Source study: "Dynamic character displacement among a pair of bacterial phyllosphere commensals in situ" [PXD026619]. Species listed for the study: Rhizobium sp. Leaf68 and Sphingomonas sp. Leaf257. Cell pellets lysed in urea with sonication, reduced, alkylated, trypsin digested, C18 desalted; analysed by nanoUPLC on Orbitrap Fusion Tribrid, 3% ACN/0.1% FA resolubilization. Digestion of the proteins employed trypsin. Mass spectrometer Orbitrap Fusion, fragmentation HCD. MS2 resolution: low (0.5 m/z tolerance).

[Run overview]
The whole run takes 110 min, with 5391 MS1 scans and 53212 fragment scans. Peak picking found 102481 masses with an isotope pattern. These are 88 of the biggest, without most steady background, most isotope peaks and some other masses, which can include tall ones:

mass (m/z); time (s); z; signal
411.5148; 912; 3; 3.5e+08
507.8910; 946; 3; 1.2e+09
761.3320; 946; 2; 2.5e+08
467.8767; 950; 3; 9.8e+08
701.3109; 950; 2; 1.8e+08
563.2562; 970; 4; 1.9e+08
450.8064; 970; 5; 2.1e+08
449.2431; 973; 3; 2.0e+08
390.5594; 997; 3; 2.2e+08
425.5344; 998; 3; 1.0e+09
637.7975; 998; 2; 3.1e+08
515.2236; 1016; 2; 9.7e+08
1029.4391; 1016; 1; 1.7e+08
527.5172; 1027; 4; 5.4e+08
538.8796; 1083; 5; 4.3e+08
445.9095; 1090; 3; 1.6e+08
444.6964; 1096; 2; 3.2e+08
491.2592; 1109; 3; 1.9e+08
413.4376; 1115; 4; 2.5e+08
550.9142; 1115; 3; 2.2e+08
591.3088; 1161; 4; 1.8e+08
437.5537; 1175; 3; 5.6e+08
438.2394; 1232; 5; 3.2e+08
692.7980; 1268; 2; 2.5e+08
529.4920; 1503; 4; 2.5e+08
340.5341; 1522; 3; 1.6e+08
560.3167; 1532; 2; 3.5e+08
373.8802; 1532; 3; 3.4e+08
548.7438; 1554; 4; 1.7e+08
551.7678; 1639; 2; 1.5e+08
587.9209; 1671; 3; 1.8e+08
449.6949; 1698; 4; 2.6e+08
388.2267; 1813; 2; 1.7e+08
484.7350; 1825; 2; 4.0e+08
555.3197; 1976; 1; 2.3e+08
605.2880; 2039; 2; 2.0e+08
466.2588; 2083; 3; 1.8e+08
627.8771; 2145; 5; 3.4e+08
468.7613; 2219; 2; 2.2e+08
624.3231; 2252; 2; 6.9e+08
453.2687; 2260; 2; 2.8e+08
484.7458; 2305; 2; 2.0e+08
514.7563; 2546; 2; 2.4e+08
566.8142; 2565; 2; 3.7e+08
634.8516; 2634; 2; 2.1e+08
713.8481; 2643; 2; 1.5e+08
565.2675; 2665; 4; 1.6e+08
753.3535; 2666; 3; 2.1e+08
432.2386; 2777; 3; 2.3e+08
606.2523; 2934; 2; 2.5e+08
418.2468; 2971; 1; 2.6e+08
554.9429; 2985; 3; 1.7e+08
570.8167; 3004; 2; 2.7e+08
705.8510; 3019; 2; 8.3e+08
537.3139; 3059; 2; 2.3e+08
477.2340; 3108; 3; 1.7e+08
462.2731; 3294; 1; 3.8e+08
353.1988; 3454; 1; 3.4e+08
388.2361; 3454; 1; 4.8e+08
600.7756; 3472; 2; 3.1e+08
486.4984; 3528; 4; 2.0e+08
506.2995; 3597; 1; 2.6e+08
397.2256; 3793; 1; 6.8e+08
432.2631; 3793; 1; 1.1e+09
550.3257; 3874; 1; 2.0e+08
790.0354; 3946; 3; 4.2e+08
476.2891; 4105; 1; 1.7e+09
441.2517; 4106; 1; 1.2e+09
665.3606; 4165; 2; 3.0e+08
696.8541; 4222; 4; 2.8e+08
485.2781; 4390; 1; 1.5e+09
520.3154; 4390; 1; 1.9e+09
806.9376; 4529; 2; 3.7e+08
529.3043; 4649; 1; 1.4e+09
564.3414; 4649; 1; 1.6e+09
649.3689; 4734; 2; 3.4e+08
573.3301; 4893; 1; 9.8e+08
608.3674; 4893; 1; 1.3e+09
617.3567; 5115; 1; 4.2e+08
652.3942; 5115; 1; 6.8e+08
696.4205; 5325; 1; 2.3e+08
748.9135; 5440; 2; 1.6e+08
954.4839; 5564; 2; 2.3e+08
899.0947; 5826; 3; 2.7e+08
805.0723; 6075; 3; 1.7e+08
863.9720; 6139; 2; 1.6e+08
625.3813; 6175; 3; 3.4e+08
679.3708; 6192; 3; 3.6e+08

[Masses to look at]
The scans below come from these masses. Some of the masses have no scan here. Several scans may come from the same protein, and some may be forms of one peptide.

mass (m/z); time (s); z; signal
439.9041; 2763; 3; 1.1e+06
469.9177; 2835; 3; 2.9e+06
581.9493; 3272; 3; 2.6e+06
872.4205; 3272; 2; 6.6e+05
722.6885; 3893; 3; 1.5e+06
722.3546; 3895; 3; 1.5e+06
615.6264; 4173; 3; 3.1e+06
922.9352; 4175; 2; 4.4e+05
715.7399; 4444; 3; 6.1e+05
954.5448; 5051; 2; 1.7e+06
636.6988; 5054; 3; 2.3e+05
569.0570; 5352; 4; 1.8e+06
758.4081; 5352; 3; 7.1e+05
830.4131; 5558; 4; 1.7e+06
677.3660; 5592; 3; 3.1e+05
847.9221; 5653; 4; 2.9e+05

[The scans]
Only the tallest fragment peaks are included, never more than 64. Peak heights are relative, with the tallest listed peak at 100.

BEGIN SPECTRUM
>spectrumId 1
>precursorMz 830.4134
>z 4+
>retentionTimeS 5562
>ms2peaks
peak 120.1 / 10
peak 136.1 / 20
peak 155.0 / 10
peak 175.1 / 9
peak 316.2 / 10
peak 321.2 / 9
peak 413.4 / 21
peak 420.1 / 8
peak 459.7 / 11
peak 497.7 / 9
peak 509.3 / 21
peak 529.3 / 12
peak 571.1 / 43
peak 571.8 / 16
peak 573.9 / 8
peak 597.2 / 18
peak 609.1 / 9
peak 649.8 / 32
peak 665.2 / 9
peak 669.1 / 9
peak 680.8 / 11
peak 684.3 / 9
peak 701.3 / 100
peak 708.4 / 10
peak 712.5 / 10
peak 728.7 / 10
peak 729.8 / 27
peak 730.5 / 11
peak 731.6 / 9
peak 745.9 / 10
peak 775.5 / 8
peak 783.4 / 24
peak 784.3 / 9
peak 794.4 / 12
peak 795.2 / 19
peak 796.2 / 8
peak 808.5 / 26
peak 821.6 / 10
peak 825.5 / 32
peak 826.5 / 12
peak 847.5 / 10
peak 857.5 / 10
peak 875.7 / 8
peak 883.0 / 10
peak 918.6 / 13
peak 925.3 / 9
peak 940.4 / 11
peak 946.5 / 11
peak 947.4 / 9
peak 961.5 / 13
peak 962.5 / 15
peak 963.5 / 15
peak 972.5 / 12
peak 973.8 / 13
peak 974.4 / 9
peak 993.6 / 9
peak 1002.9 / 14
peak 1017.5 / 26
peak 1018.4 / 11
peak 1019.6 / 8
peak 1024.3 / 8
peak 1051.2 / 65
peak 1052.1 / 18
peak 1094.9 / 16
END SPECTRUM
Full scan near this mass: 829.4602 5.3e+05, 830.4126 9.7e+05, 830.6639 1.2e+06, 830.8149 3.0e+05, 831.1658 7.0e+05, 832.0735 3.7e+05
Peptide call: ANHVDFVYAISPGPSIC[Carbamidomethyl]FSDPADEQALLRK picked at isotope +1 (confidence 0.99)
Assigned peaks:
529.3: y4
728.7: y6
857.5: y7
972.5: y8
571.1: y10++
974.4: y17++
649.8: y17+++
1002.9: y18++
1051.2: y19++
701.3: y19+++
1094.9: y20++
684.3: b6
783.4: b7
946.5: b8
1017.5: b9
509.3: b9++ or a5
120.1: immonium F
136.1: immonium Y
784.3: b7 iso1
1018.4: b9 iso1

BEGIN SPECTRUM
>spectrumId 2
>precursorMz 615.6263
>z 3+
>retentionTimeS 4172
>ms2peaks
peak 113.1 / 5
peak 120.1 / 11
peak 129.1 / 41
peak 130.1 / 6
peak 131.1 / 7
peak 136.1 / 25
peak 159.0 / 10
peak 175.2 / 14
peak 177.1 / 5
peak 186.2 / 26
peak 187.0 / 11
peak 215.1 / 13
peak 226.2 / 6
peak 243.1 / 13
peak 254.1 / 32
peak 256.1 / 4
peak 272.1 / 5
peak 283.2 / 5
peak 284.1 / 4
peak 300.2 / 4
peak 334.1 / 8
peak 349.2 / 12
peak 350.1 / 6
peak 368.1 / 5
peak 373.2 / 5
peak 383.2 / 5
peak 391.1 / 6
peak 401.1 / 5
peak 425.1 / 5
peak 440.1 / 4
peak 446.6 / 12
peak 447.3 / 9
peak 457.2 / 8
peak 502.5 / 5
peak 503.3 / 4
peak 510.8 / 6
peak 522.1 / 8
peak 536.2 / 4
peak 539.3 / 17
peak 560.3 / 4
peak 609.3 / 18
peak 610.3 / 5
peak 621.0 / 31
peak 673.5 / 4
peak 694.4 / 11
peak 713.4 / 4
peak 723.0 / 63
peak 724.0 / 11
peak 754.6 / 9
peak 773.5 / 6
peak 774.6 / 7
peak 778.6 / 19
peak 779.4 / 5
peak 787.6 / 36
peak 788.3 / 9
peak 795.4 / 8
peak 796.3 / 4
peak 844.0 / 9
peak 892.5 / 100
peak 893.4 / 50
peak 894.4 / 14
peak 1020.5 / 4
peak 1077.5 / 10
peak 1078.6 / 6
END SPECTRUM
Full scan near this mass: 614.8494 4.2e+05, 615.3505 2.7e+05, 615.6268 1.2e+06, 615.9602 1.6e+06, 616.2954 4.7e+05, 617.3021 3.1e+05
Peptide call: GTIEGFYGKPWSMTDR (confidence 0.99)
Assigned peaks:
175.2: y1
391.1: y3
522.1: y4
609.3: y5
795.4: y6
892.5: y7
446.6: y7++
1020.5: y8
510.8: y8++
1077.5: y9
539.3: y9++
621.0: y10++
694.4: y11++
723.0: y12++
787.6: y13++
844.0: y14++
401.1: b4
254.1: b3-H2O
383.2: b4-H2O
131.1: a2
778.6: b14++ or y13-H2O++
120.1: immonium F
136.1: immonium Y
610.3: y5 iso1
796.3: y6 iso1
893.4: y7 iso1
1078.6: y9 iso1

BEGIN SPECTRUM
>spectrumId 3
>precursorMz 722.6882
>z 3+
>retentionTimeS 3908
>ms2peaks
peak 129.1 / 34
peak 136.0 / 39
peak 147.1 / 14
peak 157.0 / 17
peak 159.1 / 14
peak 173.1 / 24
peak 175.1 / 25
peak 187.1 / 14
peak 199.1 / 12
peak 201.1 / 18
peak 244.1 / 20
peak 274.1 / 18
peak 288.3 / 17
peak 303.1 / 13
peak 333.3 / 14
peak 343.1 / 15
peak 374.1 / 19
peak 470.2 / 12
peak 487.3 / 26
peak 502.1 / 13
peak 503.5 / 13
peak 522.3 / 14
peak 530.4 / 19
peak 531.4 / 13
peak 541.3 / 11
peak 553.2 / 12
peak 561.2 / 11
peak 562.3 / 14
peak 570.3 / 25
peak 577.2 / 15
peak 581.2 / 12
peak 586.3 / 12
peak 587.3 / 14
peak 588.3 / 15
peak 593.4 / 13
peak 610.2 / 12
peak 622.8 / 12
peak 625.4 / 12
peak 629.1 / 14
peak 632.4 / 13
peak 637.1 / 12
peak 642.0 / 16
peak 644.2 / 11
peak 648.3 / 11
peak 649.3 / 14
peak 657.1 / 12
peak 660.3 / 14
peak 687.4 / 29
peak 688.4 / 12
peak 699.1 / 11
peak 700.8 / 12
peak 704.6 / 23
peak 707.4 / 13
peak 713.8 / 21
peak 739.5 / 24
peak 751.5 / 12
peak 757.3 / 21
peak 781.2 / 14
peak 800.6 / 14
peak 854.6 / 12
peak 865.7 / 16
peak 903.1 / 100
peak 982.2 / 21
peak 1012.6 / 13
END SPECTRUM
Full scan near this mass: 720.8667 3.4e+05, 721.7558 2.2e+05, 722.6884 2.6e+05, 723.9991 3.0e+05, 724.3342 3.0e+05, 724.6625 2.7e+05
Peptide call: SN[Deamidated]ASPDDAREGYTLTVLAAGR picked at isotope +1 (confidence 0.90)
Assigned peaks:
175.1: y1
303.1: y3
374.1: y4
487.3: y5
586.3: y6
687.4: y7
561.2: y11++
739.5: y14++
854.6: y16++
903.1: y17++
982.2: y19++
274.1: b3
470.2: y5-NH3
343.1: b4-H2O
136.0: immonium Y
688.4: y7 iso1

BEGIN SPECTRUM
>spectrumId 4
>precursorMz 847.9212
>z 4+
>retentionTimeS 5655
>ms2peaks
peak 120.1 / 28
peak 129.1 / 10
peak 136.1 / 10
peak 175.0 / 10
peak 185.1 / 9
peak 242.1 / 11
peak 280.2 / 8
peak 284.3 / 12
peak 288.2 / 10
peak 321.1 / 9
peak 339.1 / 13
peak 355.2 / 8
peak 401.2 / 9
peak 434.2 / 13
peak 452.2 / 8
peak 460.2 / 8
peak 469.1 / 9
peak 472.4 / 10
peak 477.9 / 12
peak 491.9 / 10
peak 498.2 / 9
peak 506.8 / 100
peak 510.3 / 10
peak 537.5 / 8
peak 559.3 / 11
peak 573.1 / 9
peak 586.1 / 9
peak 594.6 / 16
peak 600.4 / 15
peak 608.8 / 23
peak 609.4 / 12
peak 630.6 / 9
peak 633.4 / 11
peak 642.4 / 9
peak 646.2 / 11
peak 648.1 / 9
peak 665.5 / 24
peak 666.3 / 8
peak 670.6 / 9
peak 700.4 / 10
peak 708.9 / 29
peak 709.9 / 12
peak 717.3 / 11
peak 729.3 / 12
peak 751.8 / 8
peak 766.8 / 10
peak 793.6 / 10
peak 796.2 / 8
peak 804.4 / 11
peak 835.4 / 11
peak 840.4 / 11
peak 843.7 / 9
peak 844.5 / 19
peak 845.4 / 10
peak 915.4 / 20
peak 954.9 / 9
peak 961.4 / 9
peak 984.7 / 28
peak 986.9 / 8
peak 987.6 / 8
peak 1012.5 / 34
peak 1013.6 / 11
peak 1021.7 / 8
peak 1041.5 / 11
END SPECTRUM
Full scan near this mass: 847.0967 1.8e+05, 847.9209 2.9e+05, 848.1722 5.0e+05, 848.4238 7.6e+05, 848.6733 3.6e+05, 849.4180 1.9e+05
Peptide call: AKANHVDFVYAISPGPSIC[Carbamidomethyl]FSDPADEQALLR (confidence 0.99)
Assigned peaks:
175.0: y1
288.2: y2
401.2: y3
472.4: y4
600.4: y5
729.3: y6
844.5: y7
915.4: y8
1012.5: y9
506.8: y9++
986.9: y18++
491.9: b9++
608.8: b11++
665.5: b12++
708.9: b13++
1021.7: y19-H2O++
120.1: immonium F
845.4: y7 iso1
1013.6: y9 iso1

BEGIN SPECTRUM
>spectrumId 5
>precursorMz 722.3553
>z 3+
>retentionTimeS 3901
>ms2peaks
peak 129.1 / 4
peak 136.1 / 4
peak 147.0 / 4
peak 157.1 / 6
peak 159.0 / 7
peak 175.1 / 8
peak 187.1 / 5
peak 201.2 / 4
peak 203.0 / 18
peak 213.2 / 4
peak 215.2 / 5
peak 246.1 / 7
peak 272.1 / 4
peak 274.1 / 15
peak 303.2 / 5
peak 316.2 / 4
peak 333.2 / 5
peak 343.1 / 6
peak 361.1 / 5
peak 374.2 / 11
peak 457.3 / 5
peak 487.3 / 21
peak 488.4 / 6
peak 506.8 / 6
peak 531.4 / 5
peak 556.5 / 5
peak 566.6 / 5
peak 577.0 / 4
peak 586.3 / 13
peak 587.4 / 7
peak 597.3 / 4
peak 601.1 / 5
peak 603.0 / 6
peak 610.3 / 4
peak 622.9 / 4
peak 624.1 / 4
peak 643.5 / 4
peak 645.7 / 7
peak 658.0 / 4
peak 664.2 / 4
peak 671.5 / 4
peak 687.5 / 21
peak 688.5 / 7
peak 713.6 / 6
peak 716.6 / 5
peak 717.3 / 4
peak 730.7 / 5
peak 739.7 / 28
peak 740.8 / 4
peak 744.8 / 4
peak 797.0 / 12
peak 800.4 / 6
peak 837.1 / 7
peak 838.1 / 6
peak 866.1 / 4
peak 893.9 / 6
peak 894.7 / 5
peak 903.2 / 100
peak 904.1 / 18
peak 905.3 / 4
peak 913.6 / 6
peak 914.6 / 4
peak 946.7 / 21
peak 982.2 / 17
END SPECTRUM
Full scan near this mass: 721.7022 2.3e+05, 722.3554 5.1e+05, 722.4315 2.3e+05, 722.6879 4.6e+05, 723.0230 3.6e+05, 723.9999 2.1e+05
Peptide call: SN[Deamidated]ASPDDAREGYTLTVLAAGR (confidence 0.98)
Assigned peaks:
175.1: y1
303.2: y3
374.2: y4
487.3: y5
586.3: y6
687.5: y7
800.4: y8
797.0: y15++
903.2: y17++
946.7: y18++
982.2: y19++
203.0: b2
274.1: b3
361.1: b4
157.1: y1-H2O
343.1: b4-H2O
246.1: a3
739.7: y14++ or b14++
136.1: immonium Y
488.4: y5 iso1
688.5: y7 iso1

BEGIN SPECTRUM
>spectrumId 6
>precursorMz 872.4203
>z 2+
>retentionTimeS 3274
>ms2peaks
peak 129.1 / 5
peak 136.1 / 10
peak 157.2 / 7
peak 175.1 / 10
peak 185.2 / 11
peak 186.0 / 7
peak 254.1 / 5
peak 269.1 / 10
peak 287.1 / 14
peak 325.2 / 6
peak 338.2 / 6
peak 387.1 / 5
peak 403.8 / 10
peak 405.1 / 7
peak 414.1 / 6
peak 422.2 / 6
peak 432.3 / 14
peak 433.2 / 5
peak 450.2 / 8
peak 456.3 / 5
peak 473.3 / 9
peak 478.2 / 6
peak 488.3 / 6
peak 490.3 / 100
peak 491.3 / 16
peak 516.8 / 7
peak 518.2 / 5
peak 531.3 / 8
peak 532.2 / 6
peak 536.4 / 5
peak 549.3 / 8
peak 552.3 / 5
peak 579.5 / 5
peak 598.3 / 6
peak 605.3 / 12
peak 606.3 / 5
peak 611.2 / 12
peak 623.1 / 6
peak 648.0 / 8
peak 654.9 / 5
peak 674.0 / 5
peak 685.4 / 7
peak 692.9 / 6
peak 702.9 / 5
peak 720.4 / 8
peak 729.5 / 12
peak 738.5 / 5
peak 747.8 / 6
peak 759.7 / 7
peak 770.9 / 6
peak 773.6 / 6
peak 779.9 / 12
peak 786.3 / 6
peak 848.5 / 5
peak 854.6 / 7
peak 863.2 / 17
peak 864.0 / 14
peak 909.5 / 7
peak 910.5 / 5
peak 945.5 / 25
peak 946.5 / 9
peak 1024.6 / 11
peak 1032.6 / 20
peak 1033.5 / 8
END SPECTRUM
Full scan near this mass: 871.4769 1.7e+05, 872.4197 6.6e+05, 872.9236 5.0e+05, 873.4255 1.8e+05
Peptide call: ANTYVYSPKDDPFAR (confidence 0.99)
Assigned peaks:
175.1: y1
490.3: y4
605.3: y5
848.5: y7
945.5: y8
1032.6: y9
516.8: y9++
598.3: y10++
729.5: y12++
779.9: y13++
287.1: b3
450.2: b4
549.3: b5
1024.6: b9
157.2: y1-H2O
269.1: b3-H2O
432.3: b4-H2O
531.3: b5-H2O
422.2: a4
473.3: y4-NH3 or y8++
863.2: p-H2O++
136.1: immonium Y
491.3: y4 iso1
606.3: y5 iso1
946.5: y8 iso1
1033.5: y9 iso1

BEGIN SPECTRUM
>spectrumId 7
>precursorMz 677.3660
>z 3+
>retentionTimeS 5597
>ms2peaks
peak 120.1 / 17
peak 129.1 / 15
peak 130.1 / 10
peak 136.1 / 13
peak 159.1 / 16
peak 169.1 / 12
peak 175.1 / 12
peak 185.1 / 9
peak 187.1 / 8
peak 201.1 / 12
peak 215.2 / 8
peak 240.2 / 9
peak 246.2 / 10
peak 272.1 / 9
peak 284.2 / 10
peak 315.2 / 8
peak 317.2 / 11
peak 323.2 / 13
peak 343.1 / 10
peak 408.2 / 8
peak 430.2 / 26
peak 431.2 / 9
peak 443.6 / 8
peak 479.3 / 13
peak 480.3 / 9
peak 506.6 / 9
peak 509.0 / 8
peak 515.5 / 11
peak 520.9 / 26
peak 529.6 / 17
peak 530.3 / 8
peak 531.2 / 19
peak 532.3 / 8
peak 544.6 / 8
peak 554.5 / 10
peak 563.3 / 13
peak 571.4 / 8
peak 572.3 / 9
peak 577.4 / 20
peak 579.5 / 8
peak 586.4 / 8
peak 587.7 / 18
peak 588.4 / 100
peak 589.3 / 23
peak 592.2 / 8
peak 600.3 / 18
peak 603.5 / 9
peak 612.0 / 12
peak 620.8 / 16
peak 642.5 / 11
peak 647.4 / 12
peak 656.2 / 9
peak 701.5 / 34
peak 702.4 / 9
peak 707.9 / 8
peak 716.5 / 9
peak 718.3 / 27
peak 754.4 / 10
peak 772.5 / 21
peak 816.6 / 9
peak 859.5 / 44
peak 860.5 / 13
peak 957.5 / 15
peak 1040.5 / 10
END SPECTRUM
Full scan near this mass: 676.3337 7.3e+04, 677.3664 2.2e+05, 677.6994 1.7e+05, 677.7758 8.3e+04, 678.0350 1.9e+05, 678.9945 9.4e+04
Peptide call: WRDPYPAATLSALGTLAAR (confidence 0.99)
Assigned peaks:
175.1: y1
246.2: y2
317.2: y3
215.2: y4++
531.2: y5
588.4: y6
701.5: y7
772.5: y8
859.5: y9
343.1: b2
718.3: b5
408.2: b6++
957.5: b8
479.3: b8++
586.4: b10++
1040.5: b9-H2O
520.9: b9-H2O++
577.4: b10-H2O++
315.2: a2
136.1: immonium Y
532.3: y5 iso1
589.3: y6 iso1
702.4: y7 iso1
860.5: y9 iso1

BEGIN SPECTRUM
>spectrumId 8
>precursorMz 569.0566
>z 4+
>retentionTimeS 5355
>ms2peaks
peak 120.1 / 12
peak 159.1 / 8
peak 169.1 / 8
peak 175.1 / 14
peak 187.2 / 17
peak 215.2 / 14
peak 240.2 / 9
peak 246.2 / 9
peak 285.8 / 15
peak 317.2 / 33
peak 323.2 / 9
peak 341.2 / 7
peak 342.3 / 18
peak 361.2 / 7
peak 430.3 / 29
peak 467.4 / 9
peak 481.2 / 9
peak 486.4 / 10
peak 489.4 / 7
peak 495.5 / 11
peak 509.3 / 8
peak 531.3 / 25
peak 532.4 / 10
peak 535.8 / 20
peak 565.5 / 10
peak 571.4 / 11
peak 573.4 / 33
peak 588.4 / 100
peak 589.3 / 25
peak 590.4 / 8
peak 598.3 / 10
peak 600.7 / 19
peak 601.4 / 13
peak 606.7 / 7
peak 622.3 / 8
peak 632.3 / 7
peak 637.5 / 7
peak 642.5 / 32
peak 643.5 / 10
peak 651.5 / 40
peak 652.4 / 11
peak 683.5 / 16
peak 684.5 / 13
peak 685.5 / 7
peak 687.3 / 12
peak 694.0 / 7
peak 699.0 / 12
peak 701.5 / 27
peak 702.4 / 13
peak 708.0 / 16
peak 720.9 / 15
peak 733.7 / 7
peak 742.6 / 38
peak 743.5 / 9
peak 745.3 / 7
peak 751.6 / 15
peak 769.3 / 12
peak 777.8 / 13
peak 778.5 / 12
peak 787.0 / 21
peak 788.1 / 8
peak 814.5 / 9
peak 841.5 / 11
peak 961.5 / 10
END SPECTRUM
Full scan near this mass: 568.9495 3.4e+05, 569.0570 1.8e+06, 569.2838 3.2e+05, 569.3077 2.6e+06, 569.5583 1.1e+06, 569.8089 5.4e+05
Relative to scan 7, the neutral mass is about 243.12 Da heavier. Shared peaks include scan 7's y1, y2, y3, y5, y6 and y7. Shifted by that mass, divided by the ion's charge: that scan's b5 to 961.5 (b7 here), b10++ to 708.0 (b12++ here).
Peptide call: DKWRDPYPAATLSALGTLAAR (confidence 0.99)
Assigned peaks:
175.1: y1
246.2: y2
317.2: y3
531.3: y5
588.4: y6
701.5: y7
961.5: b7
481.2: b7++
565.5: b9++
651.5: b11++
708.0: b12++
751.6: b13++
571.4: y6-NH3
841.5: y9-H2O
642.5: b11-H2O++
699.0: b12-H2O++
742.6: b13-H2O++
683.5: y7-H2O or b5-H2O
787.0: b14++ or y16++
159.1: immonium W
532.4: y5 iso1
589.3: y6 iso1
702.4: y7 iso1

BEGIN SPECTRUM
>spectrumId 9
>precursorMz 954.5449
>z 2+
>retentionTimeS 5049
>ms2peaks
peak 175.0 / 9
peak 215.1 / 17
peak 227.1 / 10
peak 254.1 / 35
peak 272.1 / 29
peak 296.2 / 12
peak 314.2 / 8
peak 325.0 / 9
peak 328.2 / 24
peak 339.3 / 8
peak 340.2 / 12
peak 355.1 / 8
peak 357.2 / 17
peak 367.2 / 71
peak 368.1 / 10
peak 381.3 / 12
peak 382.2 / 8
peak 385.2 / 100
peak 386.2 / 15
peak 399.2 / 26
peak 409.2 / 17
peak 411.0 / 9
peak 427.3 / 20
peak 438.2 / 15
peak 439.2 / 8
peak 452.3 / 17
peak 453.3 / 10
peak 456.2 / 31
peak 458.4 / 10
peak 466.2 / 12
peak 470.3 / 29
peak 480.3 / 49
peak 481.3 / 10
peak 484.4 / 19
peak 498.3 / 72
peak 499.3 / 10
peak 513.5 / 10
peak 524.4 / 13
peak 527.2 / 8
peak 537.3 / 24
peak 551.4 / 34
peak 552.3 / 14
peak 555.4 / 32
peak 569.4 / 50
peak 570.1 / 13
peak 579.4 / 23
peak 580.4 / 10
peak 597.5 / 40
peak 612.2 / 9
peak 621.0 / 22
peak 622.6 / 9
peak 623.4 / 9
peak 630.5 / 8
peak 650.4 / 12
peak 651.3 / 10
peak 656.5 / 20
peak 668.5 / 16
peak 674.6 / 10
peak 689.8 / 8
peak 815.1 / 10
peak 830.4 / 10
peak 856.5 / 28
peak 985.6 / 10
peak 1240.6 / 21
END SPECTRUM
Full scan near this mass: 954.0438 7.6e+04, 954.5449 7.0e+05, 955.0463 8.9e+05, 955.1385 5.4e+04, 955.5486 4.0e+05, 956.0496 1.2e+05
Peptide call: AVTLIVAPGTEPETAALVR (confidence 0.99)
Assigned peaks:
175.0: y1
458.4: y4
630.5: y6
856.5: y8
985.6: y9
1240.6: y12
621.0: y12++
656.5: y13++
272.1: b3
385.2: b4
498.3: b5
597.5: b6
668.5: b7
254.1: b3-H2O
367.2: b4-H2O
480.3: b5-H2O
579.4: b6-H2O
650.4: b7-H2O
357.2: a4
470.3: a5
569.4: a6
368.1: b4-H2O iso1
386.2: b4 iso1
481.3: b5-H2O iso1
499.3: b5 iso1
580.4: b6-H2O iso1

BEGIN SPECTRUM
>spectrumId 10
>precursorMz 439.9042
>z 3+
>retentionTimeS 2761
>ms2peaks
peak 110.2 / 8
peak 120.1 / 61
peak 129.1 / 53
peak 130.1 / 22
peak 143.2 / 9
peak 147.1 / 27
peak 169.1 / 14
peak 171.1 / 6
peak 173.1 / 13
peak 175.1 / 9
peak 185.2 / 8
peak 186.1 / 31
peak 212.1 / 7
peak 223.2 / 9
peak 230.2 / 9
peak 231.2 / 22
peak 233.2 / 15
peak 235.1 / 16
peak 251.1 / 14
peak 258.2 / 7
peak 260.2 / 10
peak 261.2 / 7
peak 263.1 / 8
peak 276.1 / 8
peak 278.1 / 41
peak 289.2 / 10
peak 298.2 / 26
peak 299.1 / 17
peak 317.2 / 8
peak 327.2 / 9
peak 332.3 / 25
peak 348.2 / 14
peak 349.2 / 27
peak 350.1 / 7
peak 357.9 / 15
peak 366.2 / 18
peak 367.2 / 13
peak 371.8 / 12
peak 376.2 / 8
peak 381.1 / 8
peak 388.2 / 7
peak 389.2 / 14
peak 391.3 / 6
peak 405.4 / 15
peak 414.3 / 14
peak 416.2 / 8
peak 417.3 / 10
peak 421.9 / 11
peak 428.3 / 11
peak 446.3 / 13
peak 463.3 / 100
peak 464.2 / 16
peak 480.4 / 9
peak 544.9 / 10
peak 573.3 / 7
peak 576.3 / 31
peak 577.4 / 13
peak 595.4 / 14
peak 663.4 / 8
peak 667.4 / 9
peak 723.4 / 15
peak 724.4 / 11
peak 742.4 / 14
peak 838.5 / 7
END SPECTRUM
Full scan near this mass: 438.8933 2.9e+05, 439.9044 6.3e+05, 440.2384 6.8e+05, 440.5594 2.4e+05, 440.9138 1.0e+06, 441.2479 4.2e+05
Peptide call: TKHLDFLGQMK (confidence 0.99)
Assigned peaks:
147.1: y1
278.1: y2
463.3: y4
576.3: y5
723.4: y6
544.9: y9++
230.2: b2
480.4: b4
595.4: b5
298.2: b5++
742.4: b6
371.8: b6++
428.3: b7++
391.3: b10+++
129.1: y1-H2O
388.2: y3-H2O
389.2: y3-NH3
446.3: y4-NH3
212.1: b2-H2O
349.2: b3-H2O
110.2: immonium H
120.1: immonium F
350.1: b3-H2O iso1
464.2: y4 iso1
577.4: y5 iso1

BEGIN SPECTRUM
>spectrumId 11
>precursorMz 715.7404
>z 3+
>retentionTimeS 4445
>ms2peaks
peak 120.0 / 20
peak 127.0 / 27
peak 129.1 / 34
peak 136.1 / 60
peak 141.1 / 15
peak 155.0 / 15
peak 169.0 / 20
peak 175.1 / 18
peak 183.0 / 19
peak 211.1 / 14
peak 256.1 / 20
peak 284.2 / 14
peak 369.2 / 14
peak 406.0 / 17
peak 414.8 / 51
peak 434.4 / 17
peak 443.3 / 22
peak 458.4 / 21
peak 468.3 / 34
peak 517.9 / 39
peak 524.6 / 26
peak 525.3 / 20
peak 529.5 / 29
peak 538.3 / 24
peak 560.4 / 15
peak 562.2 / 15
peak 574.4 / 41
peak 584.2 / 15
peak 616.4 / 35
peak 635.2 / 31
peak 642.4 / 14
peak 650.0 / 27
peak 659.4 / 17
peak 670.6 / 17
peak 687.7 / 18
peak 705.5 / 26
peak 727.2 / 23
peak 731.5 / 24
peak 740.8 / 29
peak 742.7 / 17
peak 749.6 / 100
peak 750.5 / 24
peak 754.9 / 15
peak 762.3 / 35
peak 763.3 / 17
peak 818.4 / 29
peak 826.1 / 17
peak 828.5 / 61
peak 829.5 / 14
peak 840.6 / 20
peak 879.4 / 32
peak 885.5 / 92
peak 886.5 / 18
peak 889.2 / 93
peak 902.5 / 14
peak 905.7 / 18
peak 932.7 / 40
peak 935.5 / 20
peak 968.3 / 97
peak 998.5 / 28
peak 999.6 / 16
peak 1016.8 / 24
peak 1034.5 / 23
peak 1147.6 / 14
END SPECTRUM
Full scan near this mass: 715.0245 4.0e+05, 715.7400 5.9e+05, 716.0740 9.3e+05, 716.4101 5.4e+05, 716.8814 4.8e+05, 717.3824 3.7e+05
Peptide call: LPASPDRPTIVIGPDSAALVR (confidence 0.99)
Assigned peaks:
175.1: y1
458.4: y4
529.5: y5
616.4: y6
731.5: y7
828.5: y8
414.8: y8++
885.5: y9
443.3: y9++
998.5: y10
840.6: y16++
889.2: y17++
932.7: y18++
968.3: y19++
1016.8: y20++
211.1: b2
369.2: b4
935.5: b9
468.3: b9++
525.3: b10++
1147.6: b11
574.4: b11++
659.4: b13++
829.5: y8 iso1
886.5: y9 iso1
999.6: y10 iso1

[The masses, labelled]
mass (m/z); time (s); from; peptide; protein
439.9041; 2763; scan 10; TKHLDFLGQMK; Beta-N-acetylglucosaminidase (A0A7Y7QST1)
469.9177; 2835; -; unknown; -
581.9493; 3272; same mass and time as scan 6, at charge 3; ANTYVYSPKDDPFAR; Beta-N-acetylglucosaminidase (A0A7Y7QST1)
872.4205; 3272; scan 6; ANTYVYSPKDDPFAR; Beta-N-acetylglucosaminidase (A0A7Y7QST1)
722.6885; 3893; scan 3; SN[Deamidated]ASPDDAREGYTLTVLAAGR picked at isotope +1; a variant or close relative of Beta-N-acetylglucosaminidase (A0A7Y7QST1)
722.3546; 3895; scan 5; SN[Deamidated]ASPDDAREGYTLTVLAAGR; a variant or close relative of Beta-N-acetylglucosaminidase (A0A7Y7QST1)
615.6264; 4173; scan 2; GTIEGFYGKPWSMTDR; Beta-N-acetylglucosaminidase (A0A7Y7QST1)
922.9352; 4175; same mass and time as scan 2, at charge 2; GTIEGFYGKPWSMTDR; Beta-N-acetylglucosaminidase (A0A7Y7QST1)
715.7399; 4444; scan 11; LPASPDRPTIVIGPDSAALVR; a variant or close relative of Beta-N-acetylglucosaminidase (A0A7Y7QST1)
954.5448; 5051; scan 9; AVTLIVAPGTEPETAALVR; Beta-N-acetylglucosaminidase (A0A7Y7QST1)
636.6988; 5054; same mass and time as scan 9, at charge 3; AVTLIVAPGTEPETAALVR; Beta-N-acetylglucosaminidase (A0A7Y7QST1)
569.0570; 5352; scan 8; DKWRDPYPAATLSALGTLAAR; a variant or close relative of Beta-N-acetylglucosaminidase (A0A7Y7QST1)
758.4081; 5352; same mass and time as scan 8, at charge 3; DKWRDPYPAATLSALGTLAAR; a variant or close relative of Beta-N-acetylglucosaminidase (A0A7Y7QST1)
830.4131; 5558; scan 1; ANHVDFVYAISPGPSIC[Carbamidomethyl]FSDPADEQALLRK picked at isotope +1; Beta-N-acetylglucosaminidase (A0A7Y7QST1)
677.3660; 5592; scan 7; WRDPYPAATLSALGTLAAR; a variant or close relative of Beta-N-acetylglucosaminidase (A0A7Y7QST1)
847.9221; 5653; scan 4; AKANHVDFVYAISPGPSIC[Carbamidomethyl]FSDPADEQALLR; Beta-N-acetylglucosaminidase (A0A7Y7QST1)

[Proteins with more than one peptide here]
- Scans 1, 2, 3, 4, 5, 6, 7, 8, 9, 10 and 11: 10 peptides of Beta-N-acetylglucosaminidase (HKX05_08170, A0A7Y7QST1, Sphingomonas sanguinis) or of its close relatives.